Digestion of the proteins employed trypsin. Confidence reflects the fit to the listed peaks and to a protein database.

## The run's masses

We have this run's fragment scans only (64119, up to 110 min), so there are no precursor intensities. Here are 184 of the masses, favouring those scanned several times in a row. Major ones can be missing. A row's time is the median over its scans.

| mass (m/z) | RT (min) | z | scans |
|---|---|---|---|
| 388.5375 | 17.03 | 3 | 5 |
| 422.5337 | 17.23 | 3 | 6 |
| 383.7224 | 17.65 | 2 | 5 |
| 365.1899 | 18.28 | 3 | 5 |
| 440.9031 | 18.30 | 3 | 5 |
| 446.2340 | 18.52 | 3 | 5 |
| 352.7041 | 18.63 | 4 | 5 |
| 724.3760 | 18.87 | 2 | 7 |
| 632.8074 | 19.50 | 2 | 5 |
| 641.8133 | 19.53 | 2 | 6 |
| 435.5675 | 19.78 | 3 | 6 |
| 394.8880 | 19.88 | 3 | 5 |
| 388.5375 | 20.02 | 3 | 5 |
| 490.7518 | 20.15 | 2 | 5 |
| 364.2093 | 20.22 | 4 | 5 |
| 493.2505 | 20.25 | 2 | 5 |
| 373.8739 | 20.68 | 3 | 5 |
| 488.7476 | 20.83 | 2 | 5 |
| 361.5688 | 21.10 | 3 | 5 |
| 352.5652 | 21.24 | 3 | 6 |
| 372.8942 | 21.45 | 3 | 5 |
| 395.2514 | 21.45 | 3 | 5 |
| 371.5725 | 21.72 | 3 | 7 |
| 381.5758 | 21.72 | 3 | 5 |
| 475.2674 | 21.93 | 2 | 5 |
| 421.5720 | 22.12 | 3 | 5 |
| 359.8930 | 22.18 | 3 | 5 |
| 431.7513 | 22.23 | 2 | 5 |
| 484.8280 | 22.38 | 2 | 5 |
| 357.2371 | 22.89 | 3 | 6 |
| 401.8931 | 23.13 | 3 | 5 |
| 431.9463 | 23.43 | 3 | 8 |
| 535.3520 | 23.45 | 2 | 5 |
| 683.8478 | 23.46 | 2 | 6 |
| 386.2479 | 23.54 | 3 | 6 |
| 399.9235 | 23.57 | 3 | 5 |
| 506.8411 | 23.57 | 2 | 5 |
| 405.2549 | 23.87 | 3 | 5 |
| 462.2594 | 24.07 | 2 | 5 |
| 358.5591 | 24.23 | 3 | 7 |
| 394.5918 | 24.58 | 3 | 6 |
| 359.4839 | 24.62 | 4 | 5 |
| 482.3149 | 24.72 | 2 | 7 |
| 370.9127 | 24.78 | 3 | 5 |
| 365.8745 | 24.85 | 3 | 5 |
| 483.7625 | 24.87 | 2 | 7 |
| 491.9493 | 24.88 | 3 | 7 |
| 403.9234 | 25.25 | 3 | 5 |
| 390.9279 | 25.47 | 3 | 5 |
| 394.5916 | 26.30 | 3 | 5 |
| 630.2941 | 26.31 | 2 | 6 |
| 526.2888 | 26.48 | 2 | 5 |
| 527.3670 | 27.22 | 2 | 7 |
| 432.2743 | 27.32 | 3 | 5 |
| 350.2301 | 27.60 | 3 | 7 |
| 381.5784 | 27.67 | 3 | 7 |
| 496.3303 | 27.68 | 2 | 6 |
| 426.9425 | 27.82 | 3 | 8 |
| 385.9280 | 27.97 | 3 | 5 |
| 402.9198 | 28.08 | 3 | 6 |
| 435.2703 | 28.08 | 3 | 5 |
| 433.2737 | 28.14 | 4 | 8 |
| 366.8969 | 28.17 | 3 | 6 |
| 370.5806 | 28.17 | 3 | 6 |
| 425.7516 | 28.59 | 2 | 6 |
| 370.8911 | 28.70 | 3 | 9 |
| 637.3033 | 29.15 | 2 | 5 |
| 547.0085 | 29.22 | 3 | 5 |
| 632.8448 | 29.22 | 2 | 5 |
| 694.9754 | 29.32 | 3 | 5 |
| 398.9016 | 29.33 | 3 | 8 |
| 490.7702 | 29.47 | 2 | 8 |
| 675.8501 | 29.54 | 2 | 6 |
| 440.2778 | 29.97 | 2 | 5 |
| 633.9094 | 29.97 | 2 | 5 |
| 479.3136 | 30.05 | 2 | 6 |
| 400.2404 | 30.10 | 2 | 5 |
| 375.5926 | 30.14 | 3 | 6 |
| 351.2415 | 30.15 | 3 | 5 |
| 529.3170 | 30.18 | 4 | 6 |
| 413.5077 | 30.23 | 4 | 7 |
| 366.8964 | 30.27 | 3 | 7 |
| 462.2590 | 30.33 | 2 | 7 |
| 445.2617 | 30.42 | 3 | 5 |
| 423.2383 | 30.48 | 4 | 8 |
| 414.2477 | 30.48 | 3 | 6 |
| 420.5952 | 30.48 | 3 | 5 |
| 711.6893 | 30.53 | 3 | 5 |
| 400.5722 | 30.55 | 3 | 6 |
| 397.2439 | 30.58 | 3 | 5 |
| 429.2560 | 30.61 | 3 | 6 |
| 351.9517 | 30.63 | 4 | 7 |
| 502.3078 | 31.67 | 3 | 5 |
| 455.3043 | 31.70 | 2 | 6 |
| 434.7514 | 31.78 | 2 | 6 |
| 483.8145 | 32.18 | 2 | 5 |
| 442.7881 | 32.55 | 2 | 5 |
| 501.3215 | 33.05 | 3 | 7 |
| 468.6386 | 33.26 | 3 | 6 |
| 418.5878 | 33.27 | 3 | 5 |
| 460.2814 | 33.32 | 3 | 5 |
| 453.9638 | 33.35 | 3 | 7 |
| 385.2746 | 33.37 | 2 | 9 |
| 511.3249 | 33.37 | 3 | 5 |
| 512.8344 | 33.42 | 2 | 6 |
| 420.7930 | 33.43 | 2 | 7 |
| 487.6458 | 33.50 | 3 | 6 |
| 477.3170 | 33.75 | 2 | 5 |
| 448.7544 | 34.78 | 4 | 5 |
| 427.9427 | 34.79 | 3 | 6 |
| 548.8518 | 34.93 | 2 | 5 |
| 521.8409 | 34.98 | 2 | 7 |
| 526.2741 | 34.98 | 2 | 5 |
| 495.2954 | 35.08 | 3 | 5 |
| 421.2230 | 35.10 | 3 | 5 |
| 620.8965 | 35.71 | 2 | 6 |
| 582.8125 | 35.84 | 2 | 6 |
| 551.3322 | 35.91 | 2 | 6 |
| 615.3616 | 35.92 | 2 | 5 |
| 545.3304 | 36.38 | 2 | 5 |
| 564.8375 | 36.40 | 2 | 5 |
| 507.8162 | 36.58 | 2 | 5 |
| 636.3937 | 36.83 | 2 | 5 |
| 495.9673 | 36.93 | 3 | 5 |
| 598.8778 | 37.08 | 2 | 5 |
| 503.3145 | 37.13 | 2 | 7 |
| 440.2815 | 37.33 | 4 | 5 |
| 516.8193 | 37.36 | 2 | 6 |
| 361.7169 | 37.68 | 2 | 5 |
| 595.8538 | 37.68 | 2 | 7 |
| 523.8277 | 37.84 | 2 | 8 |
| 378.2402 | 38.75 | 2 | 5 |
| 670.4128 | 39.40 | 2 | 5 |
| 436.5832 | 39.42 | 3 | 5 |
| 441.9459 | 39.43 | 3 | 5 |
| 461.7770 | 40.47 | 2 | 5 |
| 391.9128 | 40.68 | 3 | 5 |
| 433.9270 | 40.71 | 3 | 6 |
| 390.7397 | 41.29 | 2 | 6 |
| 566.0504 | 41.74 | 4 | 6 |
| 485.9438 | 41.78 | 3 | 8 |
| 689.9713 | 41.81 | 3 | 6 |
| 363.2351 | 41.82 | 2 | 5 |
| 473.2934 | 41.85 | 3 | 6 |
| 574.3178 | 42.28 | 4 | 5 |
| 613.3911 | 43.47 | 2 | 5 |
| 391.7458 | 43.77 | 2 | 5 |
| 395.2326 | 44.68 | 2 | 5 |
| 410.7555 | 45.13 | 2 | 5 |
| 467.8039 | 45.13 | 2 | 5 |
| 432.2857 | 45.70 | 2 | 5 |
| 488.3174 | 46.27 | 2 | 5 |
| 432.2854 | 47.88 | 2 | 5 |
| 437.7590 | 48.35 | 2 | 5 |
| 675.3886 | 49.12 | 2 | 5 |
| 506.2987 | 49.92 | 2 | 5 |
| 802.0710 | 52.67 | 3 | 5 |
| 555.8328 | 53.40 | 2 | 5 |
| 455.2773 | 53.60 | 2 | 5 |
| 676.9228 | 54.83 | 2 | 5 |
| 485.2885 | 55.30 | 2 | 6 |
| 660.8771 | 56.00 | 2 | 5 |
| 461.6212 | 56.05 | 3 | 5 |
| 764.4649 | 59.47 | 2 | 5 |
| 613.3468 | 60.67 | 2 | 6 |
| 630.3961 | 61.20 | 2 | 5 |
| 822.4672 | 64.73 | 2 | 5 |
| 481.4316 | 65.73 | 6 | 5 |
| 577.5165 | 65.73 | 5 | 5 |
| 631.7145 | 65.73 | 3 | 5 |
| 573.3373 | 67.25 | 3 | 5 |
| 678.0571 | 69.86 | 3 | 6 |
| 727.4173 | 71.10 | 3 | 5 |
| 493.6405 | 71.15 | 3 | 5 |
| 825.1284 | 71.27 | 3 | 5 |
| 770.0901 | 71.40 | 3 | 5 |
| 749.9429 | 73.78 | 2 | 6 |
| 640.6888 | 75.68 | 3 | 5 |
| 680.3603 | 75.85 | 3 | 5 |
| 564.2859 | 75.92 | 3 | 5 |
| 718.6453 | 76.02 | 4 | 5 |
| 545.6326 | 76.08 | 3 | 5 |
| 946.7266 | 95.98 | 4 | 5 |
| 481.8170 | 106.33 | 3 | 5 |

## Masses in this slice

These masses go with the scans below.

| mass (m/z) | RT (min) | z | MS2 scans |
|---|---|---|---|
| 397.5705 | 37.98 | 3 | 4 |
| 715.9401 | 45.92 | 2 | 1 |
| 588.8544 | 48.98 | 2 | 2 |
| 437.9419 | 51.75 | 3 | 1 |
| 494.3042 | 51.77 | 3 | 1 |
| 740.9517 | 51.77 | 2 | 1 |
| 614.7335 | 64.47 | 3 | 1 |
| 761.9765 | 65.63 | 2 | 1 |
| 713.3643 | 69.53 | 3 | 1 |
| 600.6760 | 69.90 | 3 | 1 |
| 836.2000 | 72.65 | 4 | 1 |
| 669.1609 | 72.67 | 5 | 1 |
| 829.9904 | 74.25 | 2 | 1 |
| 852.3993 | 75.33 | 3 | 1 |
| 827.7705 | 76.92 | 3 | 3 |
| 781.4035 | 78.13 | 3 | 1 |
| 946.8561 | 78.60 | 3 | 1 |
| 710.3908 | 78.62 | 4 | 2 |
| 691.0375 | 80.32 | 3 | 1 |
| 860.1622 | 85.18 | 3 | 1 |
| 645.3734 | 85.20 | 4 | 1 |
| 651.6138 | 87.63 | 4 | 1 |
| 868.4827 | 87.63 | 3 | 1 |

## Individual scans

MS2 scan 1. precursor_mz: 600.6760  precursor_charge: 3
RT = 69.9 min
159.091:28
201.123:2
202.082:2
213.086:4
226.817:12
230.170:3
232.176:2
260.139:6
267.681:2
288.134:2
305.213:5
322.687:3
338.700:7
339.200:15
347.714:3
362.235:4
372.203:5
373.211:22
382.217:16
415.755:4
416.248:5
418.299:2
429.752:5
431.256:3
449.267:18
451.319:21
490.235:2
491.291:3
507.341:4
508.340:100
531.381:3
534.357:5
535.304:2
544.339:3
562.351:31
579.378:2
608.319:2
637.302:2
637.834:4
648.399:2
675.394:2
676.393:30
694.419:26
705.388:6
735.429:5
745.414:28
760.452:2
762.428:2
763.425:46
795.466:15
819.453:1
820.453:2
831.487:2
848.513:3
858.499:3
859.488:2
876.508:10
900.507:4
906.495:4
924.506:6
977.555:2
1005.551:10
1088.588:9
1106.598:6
Matches:
1. [TMTpro]-GSINSLETWGK[TMTpro], 99%
Marked peaks: 159.091 -> W immonium; 201.123 -> internal SI; 202.082 -> internal NS; 260.139 -> internal TW-CO; 288.134 -> internal TW; 305.213 -> cleaved tag; 339.200 -> y3-NH3^2+; 347.714 -> y3^2+; 362.235 -> b1; 431.256 -> b2-H2O; 449.267 -> b2; 451.319 -> y1; 508.340 -> y2; 534.357 -> a3; 544.339 -> b3-H2O; 562.351 -> b3; 648.399 -> a4; 676.393 -> b4; 694.419 -> y3; 735.429 -> a5; 745.414 -> b5-H2O; 763.425 -> b5; 795.466 -> y4; 848.513 -> a6; 858.499 -> b6-H2O; 859.488 -> b6-NH3; 876.508 -> b6; 900.507 -> p^2+; 906.495 -> y5-H2O; 924.506 -> y5; 977.555 -> a7; 1005.551 -> b7; 1088.588 -> b8-H2O; 1106.598 -> b8

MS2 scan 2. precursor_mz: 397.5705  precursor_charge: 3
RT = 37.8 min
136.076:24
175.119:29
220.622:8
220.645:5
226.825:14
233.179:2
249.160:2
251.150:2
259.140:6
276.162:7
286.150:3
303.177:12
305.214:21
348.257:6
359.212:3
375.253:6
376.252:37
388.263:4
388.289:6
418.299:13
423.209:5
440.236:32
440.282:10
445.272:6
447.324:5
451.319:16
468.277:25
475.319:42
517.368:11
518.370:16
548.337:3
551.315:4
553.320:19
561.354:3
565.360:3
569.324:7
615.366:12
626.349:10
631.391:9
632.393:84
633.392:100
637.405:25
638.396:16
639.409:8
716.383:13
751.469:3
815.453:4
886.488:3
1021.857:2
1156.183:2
Matches:
1. [TMTpro]-AVYLHQR, 99%
Marked peaks: 136.076 -> Y immonium; 175.119 -> y1; 220.622 -> y3^2+; 286.150 -> y2-NH3; 303.177 -> y2; 305.214 -> cleaved tag; 348.257 -> a1; 376.252 -> b1; 423.209 -> y3-NH3; 440.236 -> y3; 447.324 -> a2; 475.319 -> b2; 553.320 -> y4; 716.383 -> y5; 751.469 -> b4; 815.453 -> y6

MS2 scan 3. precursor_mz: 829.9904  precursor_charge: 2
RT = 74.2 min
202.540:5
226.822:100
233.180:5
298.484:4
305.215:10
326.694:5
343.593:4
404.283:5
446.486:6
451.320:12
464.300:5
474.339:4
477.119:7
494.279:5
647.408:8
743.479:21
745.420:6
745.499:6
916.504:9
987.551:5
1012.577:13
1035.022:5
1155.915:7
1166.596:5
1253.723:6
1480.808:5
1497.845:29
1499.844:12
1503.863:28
Matches:
1. [TMTpro]-TQLGPDAIILSAR, 90%
Marked peaks: 305.215 -> cleaved tag; 647.408 -> b3; 743.479 -> y7; 916.504 -> b6; 987.551 -> b7; 1012.577 -> y10; 1253.723 -> y12

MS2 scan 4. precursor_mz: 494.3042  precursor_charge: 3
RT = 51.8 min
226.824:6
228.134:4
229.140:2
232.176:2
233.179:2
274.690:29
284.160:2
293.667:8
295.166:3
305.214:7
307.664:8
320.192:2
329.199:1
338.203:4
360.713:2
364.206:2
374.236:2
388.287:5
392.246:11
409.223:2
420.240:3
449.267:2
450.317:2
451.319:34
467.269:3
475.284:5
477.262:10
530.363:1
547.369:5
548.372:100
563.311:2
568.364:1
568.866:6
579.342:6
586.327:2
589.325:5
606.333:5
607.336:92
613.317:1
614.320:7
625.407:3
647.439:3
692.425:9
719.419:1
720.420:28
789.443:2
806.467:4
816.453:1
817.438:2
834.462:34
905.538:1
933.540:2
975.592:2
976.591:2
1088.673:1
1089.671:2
Matches:
1. [TMTpro]-STNINVPK[TMTpro], 99%
Marked peaks: 228.134 -> internal NI; 274.690 -> y2^2+; 305.214 -> cleaved tag; 392.246 -> b1; 451.319 -> y1; 475.284 -> b2-H2O; 530.363 -> y2-H2O; 548.372 -> y2; 579.342 -> a3; 589.325 -> b3-H2O; 607.336 -> b3; 647.439 -> y3; 692.425 -> a4; 720.420 -> b4; 806.467 -> a5; 816.453 -> b5-H2O; 817.438 -> b5-NH3; 834.462 -> b5; 905.538 -> a6; 933.540 -> b6

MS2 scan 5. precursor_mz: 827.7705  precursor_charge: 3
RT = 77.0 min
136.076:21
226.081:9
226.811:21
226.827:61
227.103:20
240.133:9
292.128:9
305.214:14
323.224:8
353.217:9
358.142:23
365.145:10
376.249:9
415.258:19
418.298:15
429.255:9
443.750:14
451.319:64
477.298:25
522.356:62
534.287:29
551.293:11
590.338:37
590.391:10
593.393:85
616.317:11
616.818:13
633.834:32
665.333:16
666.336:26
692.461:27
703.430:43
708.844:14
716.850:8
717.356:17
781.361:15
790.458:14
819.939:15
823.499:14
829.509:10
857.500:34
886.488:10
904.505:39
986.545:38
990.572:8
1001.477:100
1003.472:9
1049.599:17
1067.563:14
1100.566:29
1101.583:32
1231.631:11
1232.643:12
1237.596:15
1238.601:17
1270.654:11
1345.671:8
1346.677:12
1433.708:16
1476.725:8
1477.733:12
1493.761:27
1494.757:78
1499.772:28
Matches:
1. [TMTpro]-ATID[Dehydrated]GLENMNSPEMVAAK[TMTpro], 85%
2. anything else, 15%
Marked peaks: 305.214 -> cleaved tag; 358.142 -> internal PEM; 376.249 -> b1; 451.319 -> y1; 477.298 -> b2; 522.356 -> y2; 593.393 -> y3; 692.461 -> y4; 823.499 -> y5; 829.509 -> a6; 857.500 -> b6; 986.545 -> b7; 1049.599 -> y7; 1231.631 -> b9; 1232.643 -> b9 isotope; 1345.671 -> b10; 1346.677 -> b10 isotope; 1477.733 -> y11-H2O

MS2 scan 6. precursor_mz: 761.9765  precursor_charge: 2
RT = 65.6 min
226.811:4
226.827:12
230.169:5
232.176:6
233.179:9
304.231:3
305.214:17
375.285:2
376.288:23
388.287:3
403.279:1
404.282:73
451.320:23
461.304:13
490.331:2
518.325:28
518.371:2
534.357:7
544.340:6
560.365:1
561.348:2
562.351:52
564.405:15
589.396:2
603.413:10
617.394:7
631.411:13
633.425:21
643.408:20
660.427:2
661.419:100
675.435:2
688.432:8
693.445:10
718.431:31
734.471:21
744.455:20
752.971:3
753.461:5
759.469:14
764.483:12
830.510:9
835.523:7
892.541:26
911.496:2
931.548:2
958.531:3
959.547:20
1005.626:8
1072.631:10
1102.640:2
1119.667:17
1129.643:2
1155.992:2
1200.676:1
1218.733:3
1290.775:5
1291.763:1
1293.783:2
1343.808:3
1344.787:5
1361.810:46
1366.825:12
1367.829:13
Matches:
1. [TMTpro]-VNIGAAELK[TMTpro], 99%
Marked peaks: 305.214 -> cleaved tag; 376.288 -> a1; 404.282 -> b1; 451.320 -> y1; 490.331 -> a2; 518.325 -> b2; 564.405 -> y2; 603.413 -> a3; 631.411 -> b3; 675.435 -> y3-H2O; 688.432 -> b4; 693.445 -> y3; 752.971 -> p-H2O^2+; 753.461 -> p-NH3^2+; 759.469 -> b5; 764.483 -> y4; 830.510 -> b6; 835.523 -> y5; 892.541 -> y6; 931.548 -> a7; 959.547 -> b7; 1005.626 -> y7; 1072.631 -> b8; 1102.640 -> y8-NH3; 1119.667 -> y8

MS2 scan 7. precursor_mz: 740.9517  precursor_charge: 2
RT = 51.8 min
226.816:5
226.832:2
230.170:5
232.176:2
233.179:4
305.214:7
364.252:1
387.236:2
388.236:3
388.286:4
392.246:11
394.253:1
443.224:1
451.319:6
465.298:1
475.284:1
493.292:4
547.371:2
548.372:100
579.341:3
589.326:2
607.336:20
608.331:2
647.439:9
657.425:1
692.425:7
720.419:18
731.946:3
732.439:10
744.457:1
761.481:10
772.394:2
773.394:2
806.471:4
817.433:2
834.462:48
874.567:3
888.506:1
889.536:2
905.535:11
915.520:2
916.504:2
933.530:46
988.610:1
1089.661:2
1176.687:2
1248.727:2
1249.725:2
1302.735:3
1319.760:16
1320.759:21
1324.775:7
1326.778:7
Same neutral mass as scan 4, at another charge and at about the same time. Recurring here: scan 4's b1, b3, b4, b5, b6, y1, y2 and y3.
Matches:
1. [TMTpro]-STNINVPK[TMTpro], 99%
Marked peaks: 305.214 -> cleaved tag; 364.252 -> a1; 392.246 -> b1; 443.224 -> internal TNIN; 451.319 -> y1; 465.298 -> a2; 475.284 -> b2-H2O; 493.292 -> b2; 548.372 -> y2; 579.341 -> a3; 589.326 -> b3-H2O; 607.336 -> b3; 647.439 -> y3; 692.425 -> a4; 720.419 -> b4; 731.946 -> p-H2O^2+; 732.439 -> p-NH3^2+; 744.457 -> y4-NH3; 761.481 -> y4; 806.471 -> a5; 817.433 -> b5-NH3; 834.462 -> b5; 874.567 -> y5; 905.535 -> a6; 915.520 -> b6-H2O; 916.504 -> b6-NH3; 933.530 -> b6; 988.610 -> y6; 1089.661 -> y7

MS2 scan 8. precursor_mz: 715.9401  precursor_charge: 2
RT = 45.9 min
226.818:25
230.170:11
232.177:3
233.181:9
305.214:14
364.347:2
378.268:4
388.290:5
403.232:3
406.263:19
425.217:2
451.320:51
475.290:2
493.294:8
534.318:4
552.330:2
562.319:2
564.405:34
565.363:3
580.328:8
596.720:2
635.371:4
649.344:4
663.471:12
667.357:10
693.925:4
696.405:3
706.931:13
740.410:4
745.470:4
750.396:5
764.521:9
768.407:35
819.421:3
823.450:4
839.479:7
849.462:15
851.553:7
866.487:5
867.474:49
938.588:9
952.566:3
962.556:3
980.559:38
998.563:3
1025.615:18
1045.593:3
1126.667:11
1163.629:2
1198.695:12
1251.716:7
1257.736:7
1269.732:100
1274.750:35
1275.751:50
Matches:
1. [TMTpro]-TSSSTVIK[TMTpro], 99%
Marked peaks: 305.214 -> cleaved tag; 378.268 -> a1; 406.263 -> b1; 451.320 -> y1; 493.294 -> b2; 552.330 -> a3; 562.319 -> b3-H2O; 564.405 -> y2; 580.328 -> b3; 649.344 -> b4-H2O; 663.471 -> y3; 667.357 -> b4; 706.931 -> p-H2O^2+; 740.410 -> a5; 750.396 -> b5-H2O; 764.521 -> y4; 768.407 -> b5; 839.479 -> a6; 849.462 -> b6-H2O; 851.553 -> y5; 867.474 -> b6; 938.588 -> y6; 952.566 -> a7; 962.556 -> b7-H2O; 980.559 -> b7; 1025.615 -> y7

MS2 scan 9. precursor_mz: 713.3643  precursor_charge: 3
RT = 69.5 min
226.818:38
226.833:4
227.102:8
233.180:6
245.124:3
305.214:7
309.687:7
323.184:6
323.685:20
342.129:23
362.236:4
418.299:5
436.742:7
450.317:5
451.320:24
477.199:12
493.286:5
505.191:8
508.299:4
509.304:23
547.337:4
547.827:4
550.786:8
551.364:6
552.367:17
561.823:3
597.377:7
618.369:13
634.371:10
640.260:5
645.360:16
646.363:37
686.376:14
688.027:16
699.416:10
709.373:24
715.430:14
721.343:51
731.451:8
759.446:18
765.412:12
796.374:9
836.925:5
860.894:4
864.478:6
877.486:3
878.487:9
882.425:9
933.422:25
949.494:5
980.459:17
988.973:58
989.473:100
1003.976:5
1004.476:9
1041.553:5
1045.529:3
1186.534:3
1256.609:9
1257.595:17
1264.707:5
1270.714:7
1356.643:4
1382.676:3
Matches:
1. [TMTpro]-IESMVANRPDWC[Carbamidomethyl]ISR, 99%
Marked peaks: 245.124 -> y2-NH3; 305.214 -> cleaved tag; 418.299 -> b1; 547.337 -> b2; 634.371 -> b3; 709.373 -> b10^2+; 721.343 -> y5; 765.412 -> b4; 796.374 -> y13^2+; 860.894 -> y14^2+; 864.478 -> b5; 882.425 -> b12^2+; 933.422 -> y7; 1186.534 -> y9-NH3; 1356.643 -> y11-NH3

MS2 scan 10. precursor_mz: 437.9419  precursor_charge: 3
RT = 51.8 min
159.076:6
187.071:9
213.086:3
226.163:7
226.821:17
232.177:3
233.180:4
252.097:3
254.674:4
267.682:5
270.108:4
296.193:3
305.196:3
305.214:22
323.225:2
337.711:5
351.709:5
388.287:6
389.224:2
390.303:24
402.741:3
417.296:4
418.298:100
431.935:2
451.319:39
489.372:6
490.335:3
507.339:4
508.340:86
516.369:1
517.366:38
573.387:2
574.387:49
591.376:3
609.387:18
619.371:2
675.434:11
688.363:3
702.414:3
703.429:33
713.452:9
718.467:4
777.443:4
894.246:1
Matches:
1. [TMTpro]-LVGETGK[TMTpro], 98%
Marked peaks: 159.076 -> internal TG; 187.071 -> internal GE; 226.163 -> y1^2+; 254.674 -> y2^2+; 296.193 -> y3-H2O^2+; 305.196 -> y3^2+; 305.214 -> cleaved tag; 389.224 -> y5-H2O^2+; 390.303 -> a1; 418.298 -> b1; 431.935 -> p-H2O^3+; 451.319 -> y1; 489.372 -> a2; 508.340 -> y2; 517.366 -> b2; 574.387 -> b3; 591.376 -> y3-H2O; 609.387 -> y3; 675.434 -> a4; 703.429 -> b4; 777.443 -> y5-H2O

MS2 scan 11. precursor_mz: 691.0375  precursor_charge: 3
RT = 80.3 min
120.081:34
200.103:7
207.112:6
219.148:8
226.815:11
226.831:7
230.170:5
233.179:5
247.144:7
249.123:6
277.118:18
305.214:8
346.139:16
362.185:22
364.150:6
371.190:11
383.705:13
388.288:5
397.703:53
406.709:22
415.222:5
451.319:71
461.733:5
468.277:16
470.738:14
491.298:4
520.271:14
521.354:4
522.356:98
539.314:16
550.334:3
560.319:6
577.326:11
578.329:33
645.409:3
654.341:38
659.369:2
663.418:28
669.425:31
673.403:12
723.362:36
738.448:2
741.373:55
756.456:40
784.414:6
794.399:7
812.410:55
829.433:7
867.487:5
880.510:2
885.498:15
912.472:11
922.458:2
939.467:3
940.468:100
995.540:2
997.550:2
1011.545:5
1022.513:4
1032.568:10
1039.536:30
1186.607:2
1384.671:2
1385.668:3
Matches:
1. [TMTpro]-YADSAQVFESFAK[TMTpro], 99%
Marked peaks: 120.081 -> F immonium; 200.103 -> internal AQ; 219.148 -> internal VF-CO; 247.144 -> internal VF; 249.123 -> internal FE-CO; 277.118 -> internal FE; 305.214 -> cleaved tag; 346.139 -> internal FES-H2O; 364.150 -> internal FES; 451.319 -> y1; 468.277 -> b1; 522.356 -> y2; 539.314 -> b2; 654.341 -> b3; 669.425 -> y3; 723.362 -> b4-H2O; 738.448 -> y4-H2O; 741.373 -> b4; 756.456 -> y4; 784.414 -> a5; 794.399 -> b5-H2O; 812.410 -> b5; 867.487 -> y5-H2O; 885.498 -> y5; 912.472 -> a6; 922.458 -> b6-H2O; 940.468 -> b6; 1011.545 -> a7; 1022.513 -> b7-NH3; 1032.568 -> y6; 1039.536 -> b7; 1186.607 -> b8; 1384.671 -> b10-H2O; 1385.668 -> b10-H2O isotope

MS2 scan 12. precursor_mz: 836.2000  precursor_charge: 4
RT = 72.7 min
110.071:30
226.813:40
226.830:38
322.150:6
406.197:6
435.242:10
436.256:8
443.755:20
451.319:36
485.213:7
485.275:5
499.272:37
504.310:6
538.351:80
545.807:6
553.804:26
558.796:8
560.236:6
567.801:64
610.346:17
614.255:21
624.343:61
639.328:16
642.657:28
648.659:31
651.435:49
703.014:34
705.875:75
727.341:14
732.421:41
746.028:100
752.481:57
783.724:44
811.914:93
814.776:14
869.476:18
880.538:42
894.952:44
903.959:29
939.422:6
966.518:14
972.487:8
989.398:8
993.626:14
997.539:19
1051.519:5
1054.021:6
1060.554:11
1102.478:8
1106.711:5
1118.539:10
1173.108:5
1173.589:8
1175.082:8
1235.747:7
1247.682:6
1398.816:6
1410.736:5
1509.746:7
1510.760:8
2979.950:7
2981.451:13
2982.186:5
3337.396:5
Matches:
1. [TMTpro]-QALDHQHLYPDPSHYELLQTLSK[TMTpro], 98%
Marked peaks: 110.071 -> H immonium; 322.150 -> internal PSH; 406.197 -> internal YEL; 435.242 -> b5^2+; 451.319 -> y1; 485.213 -> internal PSHY; 499.272 -> b6^2+; 504.310 -> b2; 538.351 -> y2; 558.796 -> b7-H2O^2+; 567.801 -> b7^2+; 614.255 -> internal PSHYE; 624.343 -> b8^2+; 648.659 -> b14^3+; 651.435 -> y3; 703.014 -> b15^3+; 705.875 -> b9^2+; 727.341 -> internal PSHYEL; 732.421 -> b4; 746.028 -> b16^3+; 752.481 -> y4; 783.724 -> b17^3+; 811.914 -> b11^2+; 869.476 -> b5; 880.538 -> y5; 894.952 -> b13-H2O^2+; 903.959 -> b13^2+; 966.518 -> y14^2+; 972.487 -> b14^2+; 993.626 -> y6; 997.539 -> b6; 1054.021 -> b15^2+; 1106.711 -> y7; 1118.539 -> b16^2+; 1175.082 -> b17^2+; 1235.747 -> y8; 1247.682 -> b8; 1398.816 -> y9; 1410.736 -> b9

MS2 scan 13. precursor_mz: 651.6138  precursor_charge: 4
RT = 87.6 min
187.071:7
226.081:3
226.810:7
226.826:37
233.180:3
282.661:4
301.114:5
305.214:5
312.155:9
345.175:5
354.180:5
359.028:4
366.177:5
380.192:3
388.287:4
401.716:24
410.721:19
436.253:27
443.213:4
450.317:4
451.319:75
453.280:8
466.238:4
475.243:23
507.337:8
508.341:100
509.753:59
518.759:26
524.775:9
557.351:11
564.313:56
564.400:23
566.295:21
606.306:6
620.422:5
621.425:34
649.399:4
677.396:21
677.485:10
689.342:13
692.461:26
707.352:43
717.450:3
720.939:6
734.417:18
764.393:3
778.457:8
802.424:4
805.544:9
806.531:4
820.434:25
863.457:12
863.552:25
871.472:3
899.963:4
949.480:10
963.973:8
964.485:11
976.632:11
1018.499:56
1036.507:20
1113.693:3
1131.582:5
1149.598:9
Matches:
1. [TMTpro]-MQLGENADVVEHLGELLK[TMTpro], 99%
Marked peaks: 301.114 -> internal GEN; 305.214 -> cleaved tag; 366.177 -> internal VEH; 380.192 -> internal EHL; 436.253 -> b1; 443.213 -> internal DVVE; 451.319 -> y1; 557.351 -> y7^2+; 564.313 -> b2; 564.400 -> y2; 649.399 -> a3; 677.396 -> b3; 677.485 -> y3; 720.939 -> y10^2+; 734.417 -> b4; 778.457 -> y11^2+; 806.531 -> y4; 863.457 -> b5; 863.552 -> y5; 963.973 -> b15^2+; 976.632 -> y6; 1113.693 -> y7
Looks chimeric with: [TMTpro]-GDETLESLLALGK[TMTpro]/3 at m/z 652.05, with 508.341 -> y2; 606.306 -> b3; 621.425 -> y3; 692.461 -> y4; 707.352 -> b4; 805.544 -> y5; 820.434 -> b5; 949.480 -> b6; 1036.507 -> b7; 1149.598 -> b8

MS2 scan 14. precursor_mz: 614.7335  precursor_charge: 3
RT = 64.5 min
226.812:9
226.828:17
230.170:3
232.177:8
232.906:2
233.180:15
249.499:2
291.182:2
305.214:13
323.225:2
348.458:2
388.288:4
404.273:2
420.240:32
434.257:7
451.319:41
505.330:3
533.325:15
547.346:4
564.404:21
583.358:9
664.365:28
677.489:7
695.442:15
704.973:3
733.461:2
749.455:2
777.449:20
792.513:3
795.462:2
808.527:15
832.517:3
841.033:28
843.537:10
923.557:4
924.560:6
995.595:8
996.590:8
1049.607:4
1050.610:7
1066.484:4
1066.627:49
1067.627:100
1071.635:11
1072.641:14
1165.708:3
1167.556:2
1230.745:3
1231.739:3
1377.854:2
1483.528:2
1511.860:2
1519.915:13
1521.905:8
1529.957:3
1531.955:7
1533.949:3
Matches:
1. [TMTpro]-EIAK[TMTpro]DIIK[TMTpro], 95%
Marked peaks: 305.214 -> cleaved tag; 434.257 -> b1; 451.319 -> y1; 547.346 -> b2; 564.404 -> y2; 583.358 -> b5^2+; 677.489 -> y3; 704.973 -> y7^2+; 792.513 -> y4; 1165.708 -> b5

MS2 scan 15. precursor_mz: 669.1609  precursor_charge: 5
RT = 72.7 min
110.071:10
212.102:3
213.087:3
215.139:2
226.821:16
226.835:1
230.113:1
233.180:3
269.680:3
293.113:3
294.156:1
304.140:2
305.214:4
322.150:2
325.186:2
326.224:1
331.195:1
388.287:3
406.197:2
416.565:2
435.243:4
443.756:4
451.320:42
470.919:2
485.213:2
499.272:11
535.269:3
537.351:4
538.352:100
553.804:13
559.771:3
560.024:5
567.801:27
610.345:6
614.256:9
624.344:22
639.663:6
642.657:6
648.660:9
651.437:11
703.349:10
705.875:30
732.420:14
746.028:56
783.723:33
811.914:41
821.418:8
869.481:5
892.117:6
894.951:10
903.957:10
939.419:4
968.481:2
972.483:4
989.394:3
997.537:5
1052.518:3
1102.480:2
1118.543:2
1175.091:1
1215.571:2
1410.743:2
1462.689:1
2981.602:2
Same neutral mass as scan 12, at another charge and at about the same time. Recurring here: that scan's b14^3+, b16^2+, b16^3+, b17^2+, b17^3+, y1, y2 and y3.
Matches:
1. [TMTpro]-QALDHQHLYPDPSHYELLQTLSK[TMTpro], 99%
Marked peaks: 110.071 -> H immonium; 212.102 -> internal QT-H2O; 213.087 -> internal PD; 215.139 -> internal TL; 230.113 -> internal QT; 269.680 -> y2^2+; 293.113 -> internal YE; 304.140 -> internal PSH-H2O; 305.214 -> cleaved tag; 322.150 -> internal PSH; 326.224 -> y3^2+; 406.197 -> internal YEL; 416.565 -> b8^3+; 435.243 -> b5^2+; 451.320 -> y1; 470.919 -> b9^3+; 485.213 -> internal PSHY; 499.272 -> b6^2+; 538.352 -> y2; 567.801 -> b7^2+; 614.256 -> internal PSHYE; 624.344 -> b8^2+; 648.660 -> b14^3+; 651.437 -> y3; 705.875 -> b9^2+; 732.420 -> b4; 746.028 -> b16^3+; 783.723 -> b17^3+; 811.914 -> b11^2+; 821.418 -> b18^3+; 869.481 -> b5; 894.951 -> b13-H2O^2+; 903.957 -> b13^2+; 972.483 -> b14^2+; 997.537 -> b6; 1118.543 -> b16^2+; 1175.091 -> b17^2+; 1410.743 -> b9

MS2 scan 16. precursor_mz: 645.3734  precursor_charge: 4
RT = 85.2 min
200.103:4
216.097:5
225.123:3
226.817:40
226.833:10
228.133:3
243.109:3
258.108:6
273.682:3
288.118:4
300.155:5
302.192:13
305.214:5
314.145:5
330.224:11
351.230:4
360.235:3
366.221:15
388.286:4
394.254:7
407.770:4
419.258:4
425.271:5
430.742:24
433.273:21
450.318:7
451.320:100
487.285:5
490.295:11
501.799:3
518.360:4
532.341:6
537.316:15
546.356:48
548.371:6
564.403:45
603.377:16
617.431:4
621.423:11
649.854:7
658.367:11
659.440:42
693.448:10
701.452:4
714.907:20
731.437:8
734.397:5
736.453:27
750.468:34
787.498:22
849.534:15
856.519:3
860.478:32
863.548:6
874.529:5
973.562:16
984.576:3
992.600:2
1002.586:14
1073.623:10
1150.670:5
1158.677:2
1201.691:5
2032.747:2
Matches:
1. [TMTpro]-QLLQSQAQNISAELGELK[TMTpro], 99%
Marked peaks: 200.103 -> internal QA; 216.097 -> internal QS; 228.133 -> internal NI; 243.109 -> internal QN; 288.118 -> internal SAE; 300.155 -> internal ELG; 305.214 -> cleaved tag; 314.145 -> internal AQN; 433.273 -> b1; 451.320 -> y1; 518.360 -> a2; 546.356 -> b2; 564.403 -> y2; 659.440 -> b3; 693.448 -> y3; 750.468 -> y4; 787.498 -> b4; 856.519 -> b5-H2O; 863.548 -> y5; 874.529 -> b5; 984.576 -> b6-H2O; 992.600 -> y6; 1002.586 -> b6; 1073.623 -> b7; 1150.670 -> y8; 1201.691 -> b8
Looks chimeric with: [TMTpro]-NALQELIIDGIK[TMTpro]/3 at m/z 645.73, with 490.295 -> b2; 603.377 -> b3; 621.423 -> y3; 731.437 -> b4; 736.453 -> y4; 849.534 -> y5; 860.478 -> b5; 973.562 -> b6

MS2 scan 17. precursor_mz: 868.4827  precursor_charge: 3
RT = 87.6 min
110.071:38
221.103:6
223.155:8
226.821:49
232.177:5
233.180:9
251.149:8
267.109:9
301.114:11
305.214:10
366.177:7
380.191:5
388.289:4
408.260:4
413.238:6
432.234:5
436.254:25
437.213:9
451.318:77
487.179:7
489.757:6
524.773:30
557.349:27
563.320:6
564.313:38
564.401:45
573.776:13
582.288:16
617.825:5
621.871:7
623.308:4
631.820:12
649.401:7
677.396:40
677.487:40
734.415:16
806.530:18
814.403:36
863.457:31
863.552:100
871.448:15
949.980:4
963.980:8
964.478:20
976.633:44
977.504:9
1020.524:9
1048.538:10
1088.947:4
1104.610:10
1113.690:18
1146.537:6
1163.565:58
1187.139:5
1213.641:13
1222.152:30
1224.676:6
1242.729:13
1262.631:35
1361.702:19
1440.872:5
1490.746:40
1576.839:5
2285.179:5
The same neutral mass as scan 13, in a different charge state and at about the same time. The peaks in common include that scan's y1, y2, y3, y4, y5, y6, y7 and y7^2+.
Matches:
1. [TMTpro]-MQLGENADVVEHLGELLK[TMTpro], 99%
Marked peaks: 110.071 -> H immonium; 223.155 -> internal HL-CO; 251.149 -> internal HL; 267.109 -> internal EH; 301.114 -> internal GEN; 305.214 -> cleaved tag; 366.177 -> internal VEH; 380.191 -> internal EHL; 408.260 -> a1; 413.238 -> internal LGEL; 436.254 -> b1; 437.213 -> internal EHLG; 451.318 -> y1; 557.349 -> y7^2+; 564.313 -> b2; 564.401 -> y2; 621.871 -> y8^2+; 649.401 -> a3; 677.396 -> b3; 677.487 -> y3; 734.415 -> b4; 806.530 -> y4; 814.403 -> b12^2+; 863.457 -> b5; 863.552 -> y5; 963.980 -> b15^2+; 976.633 -> y6; 977.504 -> b6; 1020.524 -> b16^2+; 1048.538 -> b7; 1113.690 -> y7; 1146.537 -> b8-NH3; 1163.565 -> b8; 1242.729 -> y8; 1262.631 -> b9; 1361.702 -> b10; 1440.872 -> y10; 1490.746 -> b11

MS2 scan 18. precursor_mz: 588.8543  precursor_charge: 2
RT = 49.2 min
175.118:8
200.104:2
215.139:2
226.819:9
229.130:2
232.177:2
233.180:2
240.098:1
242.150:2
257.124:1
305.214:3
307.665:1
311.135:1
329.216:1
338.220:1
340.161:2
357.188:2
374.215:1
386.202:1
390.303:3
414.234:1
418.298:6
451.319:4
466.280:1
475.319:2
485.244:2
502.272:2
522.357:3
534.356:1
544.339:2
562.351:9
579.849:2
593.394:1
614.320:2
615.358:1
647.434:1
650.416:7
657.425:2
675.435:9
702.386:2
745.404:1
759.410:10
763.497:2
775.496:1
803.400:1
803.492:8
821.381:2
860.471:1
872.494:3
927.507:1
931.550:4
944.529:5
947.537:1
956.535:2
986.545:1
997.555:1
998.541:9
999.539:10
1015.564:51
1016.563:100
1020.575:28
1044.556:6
Matches:
1. [TMTpro]-LGSLQQAR, 99%
Marked peaks: 175.118 -> y1; 229.130 -> y2-NH3; 305.214 -> cleaved tag; 357.188 -> y3-NH3; 374.215 -> y3; 386.202 -> internal GSLQ; 390.303 -> a1; 418.298 -> b1; 475.319 -> b2; 485.244 -> y4-NH3; 502.272 -> y4; 534.356 -> a3; 544.339 -> b3-H2O; 562.351 -> b3; 579.849 -> p-H2O^2+; 615.358 -> y5; 657.425 -> b4-H2O; 675.435 -> b4; 702.386 -> y6; 759.410 -> y7; 775.496 -> a5; 803.492 -> b5; 931.550 -> b6

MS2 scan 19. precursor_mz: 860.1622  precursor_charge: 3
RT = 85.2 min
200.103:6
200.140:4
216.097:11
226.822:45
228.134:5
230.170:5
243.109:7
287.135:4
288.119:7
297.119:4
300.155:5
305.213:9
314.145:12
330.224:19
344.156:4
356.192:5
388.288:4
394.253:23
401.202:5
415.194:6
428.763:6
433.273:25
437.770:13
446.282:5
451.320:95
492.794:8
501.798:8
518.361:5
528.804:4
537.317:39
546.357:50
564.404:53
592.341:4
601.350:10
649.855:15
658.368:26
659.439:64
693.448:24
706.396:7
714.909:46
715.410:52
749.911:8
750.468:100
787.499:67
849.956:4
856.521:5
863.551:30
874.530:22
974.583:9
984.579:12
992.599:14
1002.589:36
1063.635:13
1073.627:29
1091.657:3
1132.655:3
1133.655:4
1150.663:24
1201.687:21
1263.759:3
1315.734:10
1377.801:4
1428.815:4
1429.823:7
Same neutral mass as scan 16, in a different charge state and at about the same time. The peaks in common include that scan's b8, y1, y2, y3, y4, y5, y6 and y8.
Matches:
1. [TMTpro]-QLLQSQAQNISAELGELK[TMTpro], 99%
Marked peaks: 200.103 -> internal QA; 200.140 -> internal NI-CO; 216.097 -> internal QS; 228.134 -> internal NI; 243.109 -> internal QN; 287.135 -> internal SQA; 288.119 -> internal SAE; 300.155 -> internal ELG; 305.213 -> cleaved tag; 314.145 -> internal AQN; 344.156 -> internal QSQ; 356.192 -> internal QNI; 401.202 -> internal ISAE; 415.194 -> internal QSQA; 433.273 -> b1; 451.320 -> y1; 518.361 -> a2; 546.357 -> b2; 564.404 -> y2; 659.439 -> b3; 693.448 -> y3; 750.468 -> y4; 787.499 -> b4; 856.521 -> b5-H2O; 863.551 -> y5; 874.530 -> b5; 974.583 -> y6-H2O; 984.579 -> b6-H2O; 992.599 -> y6; 1002.589 -> b6; 1063.635 -> y7; 1073.627 -> b7; 1132.655 -> y8-H2O; 1133.655 -> y8-H2O isotope; 1150.663 -> y8; 1201.687 -> b8; 1263.759 -> y9; 1315.734 -> b9; 1377.801 -> y10; 1428.815 -> b10

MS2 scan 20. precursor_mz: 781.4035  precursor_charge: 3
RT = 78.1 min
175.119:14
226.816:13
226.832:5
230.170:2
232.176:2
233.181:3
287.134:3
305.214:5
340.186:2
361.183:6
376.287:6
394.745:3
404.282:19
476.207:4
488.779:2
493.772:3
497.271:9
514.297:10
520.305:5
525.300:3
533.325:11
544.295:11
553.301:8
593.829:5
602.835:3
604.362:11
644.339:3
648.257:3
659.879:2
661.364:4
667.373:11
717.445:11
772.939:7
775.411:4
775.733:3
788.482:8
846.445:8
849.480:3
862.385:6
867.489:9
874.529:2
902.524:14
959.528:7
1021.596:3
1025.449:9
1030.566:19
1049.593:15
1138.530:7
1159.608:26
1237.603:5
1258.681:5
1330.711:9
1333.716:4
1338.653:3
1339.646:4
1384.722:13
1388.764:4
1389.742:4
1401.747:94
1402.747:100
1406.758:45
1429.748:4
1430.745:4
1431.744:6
Matches:
1. [TMTpro]-SGAFISHTVLYTLGDDADR, 99%
Marked peaks: 175.119 -> y1; 305.214 -> cleaved tag; 361.183 -> y3; 476.207 -> y4; 493.772 -> b7-H2O^2+; 520.305 -> b3; 544.295 -> b8-H2O^2+; 553.301 -> b8^2+; 593.829 -> b9-H2O^2+; 602.835 -> b9^2+; 648.257 -> y6; 667.373 -> b4; 775.733 -> p-NH3^3+; 849.480 -> b6-H2O; 862.385 -> y8; 867.489 -> b6; 1025.449 -> y9; 1138.530 -> y10; 1237.603 -> y11; 1338.653 -> y12; 1339.646 -> y12 isotope

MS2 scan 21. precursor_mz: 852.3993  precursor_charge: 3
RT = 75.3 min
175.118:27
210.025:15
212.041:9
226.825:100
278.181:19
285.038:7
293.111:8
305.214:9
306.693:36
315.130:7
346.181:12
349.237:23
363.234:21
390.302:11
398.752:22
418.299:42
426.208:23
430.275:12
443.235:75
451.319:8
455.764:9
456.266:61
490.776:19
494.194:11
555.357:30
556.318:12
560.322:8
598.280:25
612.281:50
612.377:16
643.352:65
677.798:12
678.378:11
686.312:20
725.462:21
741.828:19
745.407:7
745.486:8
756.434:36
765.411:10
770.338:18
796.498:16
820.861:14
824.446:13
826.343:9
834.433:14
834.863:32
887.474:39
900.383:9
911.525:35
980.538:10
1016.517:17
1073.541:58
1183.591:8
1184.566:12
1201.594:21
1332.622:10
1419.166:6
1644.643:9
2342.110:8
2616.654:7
Matches: none found

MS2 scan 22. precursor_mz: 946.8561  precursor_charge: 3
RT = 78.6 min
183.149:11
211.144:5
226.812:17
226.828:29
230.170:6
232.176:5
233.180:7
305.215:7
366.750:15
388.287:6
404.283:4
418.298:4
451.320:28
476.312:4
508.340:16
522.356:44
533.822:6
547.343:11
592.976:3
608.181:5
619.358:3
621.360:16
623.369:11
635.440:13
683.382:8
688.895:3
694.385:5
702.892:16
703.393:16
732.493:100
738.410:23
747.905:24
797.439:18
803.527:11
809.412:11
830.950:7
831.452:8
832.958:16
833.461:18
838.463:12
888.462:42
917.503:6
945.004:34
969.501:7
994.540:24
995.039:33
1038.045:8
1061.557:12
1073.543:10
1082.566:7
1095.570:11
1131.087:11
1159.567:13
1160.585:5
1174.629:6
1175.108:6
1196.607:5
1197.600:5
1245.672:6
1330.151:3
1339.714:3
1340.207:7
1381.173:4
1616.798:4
Matches:
1. [TMTpro]-VK[TMTpro]DDNGQEVALGSFFDGK[TMTpro], 99%
Marked peaks: 305.215 -> cleaved tag; 404.283 -> b1; 451.320 -> y1; 476.312 -> b3^2+; 508.340 -> y2; 533.822 -> b4^2+; 619.358 -> b6^2+; 623.369 -> y3; 683.382 -> b7^2+; 747.905 -> b8^2+; 797.439 -> b9^2+; 832.958 -> b10^2+; 833.461 -> b10^2+ isotope; 917.503 -> y5; 1061.557 -> y7; 1174.629 -> y8; 1245.672 -> y9

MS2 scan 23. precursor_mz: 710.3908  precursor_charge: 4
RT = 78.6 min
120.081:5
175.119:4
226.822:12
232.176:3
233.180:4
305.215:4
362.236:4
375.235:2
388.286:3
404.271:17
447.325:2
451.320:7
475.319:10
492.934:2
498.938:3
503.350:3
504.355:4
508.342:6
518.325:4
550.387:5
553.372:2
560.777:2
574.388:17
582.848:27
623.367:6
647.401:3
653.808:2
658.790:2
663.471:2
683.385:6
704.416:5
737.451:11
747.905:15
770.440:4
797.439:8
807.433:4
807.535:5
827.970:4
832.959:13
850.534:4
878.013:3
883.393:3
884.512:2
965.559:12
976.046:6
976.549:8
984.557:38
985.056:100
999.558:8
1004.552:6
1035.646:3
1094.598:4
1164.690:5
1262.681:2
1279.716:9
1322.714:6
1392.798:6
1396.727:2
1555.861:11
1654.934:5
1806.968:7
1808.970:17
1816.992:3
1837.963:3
The same neutral mass as scan 22, at another charge and at about the same time. Recurring here: that scan's b7^2+, b8^2+, b9^2+, b10^2+, y1, y2 and y3.
Matches:
1. [TMTpro]-VK[TMTpro]DDNGQEVALGSFFDGK[TMTpro], 99%
Marked peaks: 120.081 -> F immonium; 305.215 -> cleaved tag; 451.320 -> y1; 508.342 -> y2; 623.367 -> y3; 683.385 -> b7^2+; 747.905 -> b8^2+; 770.440 -> y4; 797.439 -> b9^2+; 832.959 -> b10^2+; 1816.992 -> b12-H2O
Looks chimeric with: [TMTpro]-GIVYIDEIDK[TMTpro]ISR/3 at m/z 710.42, with 175.119 -> y1; 375.235 -> y3; 475.319 -> b2; 574.388 -> b3; 737.451 -> b4; 807.535 -> y4; 850.534 -> b5; 965.559 -> b6; 1035.646 -> y6; 1094.598 -> b7; 1164.690 -> y7; 1279.716 -> y8; 1322.714 -> b9; 1392.798 -> y9; 1555.861 -> y10; 1654.934 -> y11

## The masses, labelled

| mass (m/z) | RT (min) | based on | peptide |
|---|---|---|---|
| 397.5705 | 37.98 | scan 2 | [TMTpro]-AVYLHQR |
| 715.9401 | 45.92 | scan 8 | [TMTpro]-TSSSTVIK[TMTpro] |
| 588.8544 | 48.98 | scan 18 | [TMTpro]-LGSLQQAR |
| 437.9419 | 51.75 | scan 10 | [TMTpro]-LVGETGK[TMTpro] |
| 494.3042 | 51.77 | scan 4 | [TMTpro]-STNINVPK[TMTpro] |
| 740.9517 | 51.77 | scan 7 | [TMTpro]-STNINVPK[TMTpro] |
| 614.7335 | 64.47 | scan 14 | [TMTpro]-EIAK[TMTpro]DIIK[TMTpro] |
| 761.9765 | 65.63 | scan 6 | [TMTpro]-VNIGAAELK[TMTpro] |
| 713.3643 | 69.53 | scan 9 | [TMTpro]-IESMVANRPDWC[Carbamidomethyl]ISR |
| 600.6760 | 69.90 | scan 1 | [TMTpro]-GSINSLETWGK[TMTpro] |
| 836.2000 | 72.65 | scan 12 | [TMTpro]-QALDHQHLYPDPSHYELLQTLSK[TMTpro] |
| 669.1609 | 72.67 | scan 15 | [TMTpro]-QALDHQHLYPDPSHYELLQTLSK[TMTpro] |
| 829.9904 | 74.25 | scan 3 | [TMTpro]-TQLGPDAIILSAR |
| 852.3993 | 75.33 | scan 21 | unlabelled |
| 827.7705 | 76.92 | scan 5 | [TMTpro]-ATID[Dehydrated]GLENMNSPEMVAAK[TMTpro] |
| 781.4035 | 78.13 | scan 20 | [TMTpro]-SGAFISHTVLYTLGDDADR |
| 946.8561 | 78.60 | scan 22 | [TMTpro]-VK[TMTpro]DDNGQEVALGSFFDGK[TMTpro] |
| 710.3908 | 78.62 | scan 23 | [TMTpro]-VK[TMTpro]DDNGQEVALGSFFDGK[TMTpro] |
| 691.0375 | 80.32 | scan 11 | [TMTpro]-YADSAQVFESFAK[TMTpro] |
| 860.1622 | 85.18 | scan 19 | [TMTpro]-QLLQSQAQNISAELGELK[TMTpro] |
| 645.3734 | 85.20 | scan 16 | [TMTpro]-QLLQSQAQNISAELGELK[TMTpro] |
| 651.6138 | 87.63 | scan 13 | [TMTpro]-MQLGENADVVEHLGELLK[TMTpro] |
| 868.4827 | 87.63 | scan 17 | [TMTpro]-MQLGENADVVEHLGELLK[TMTpro] |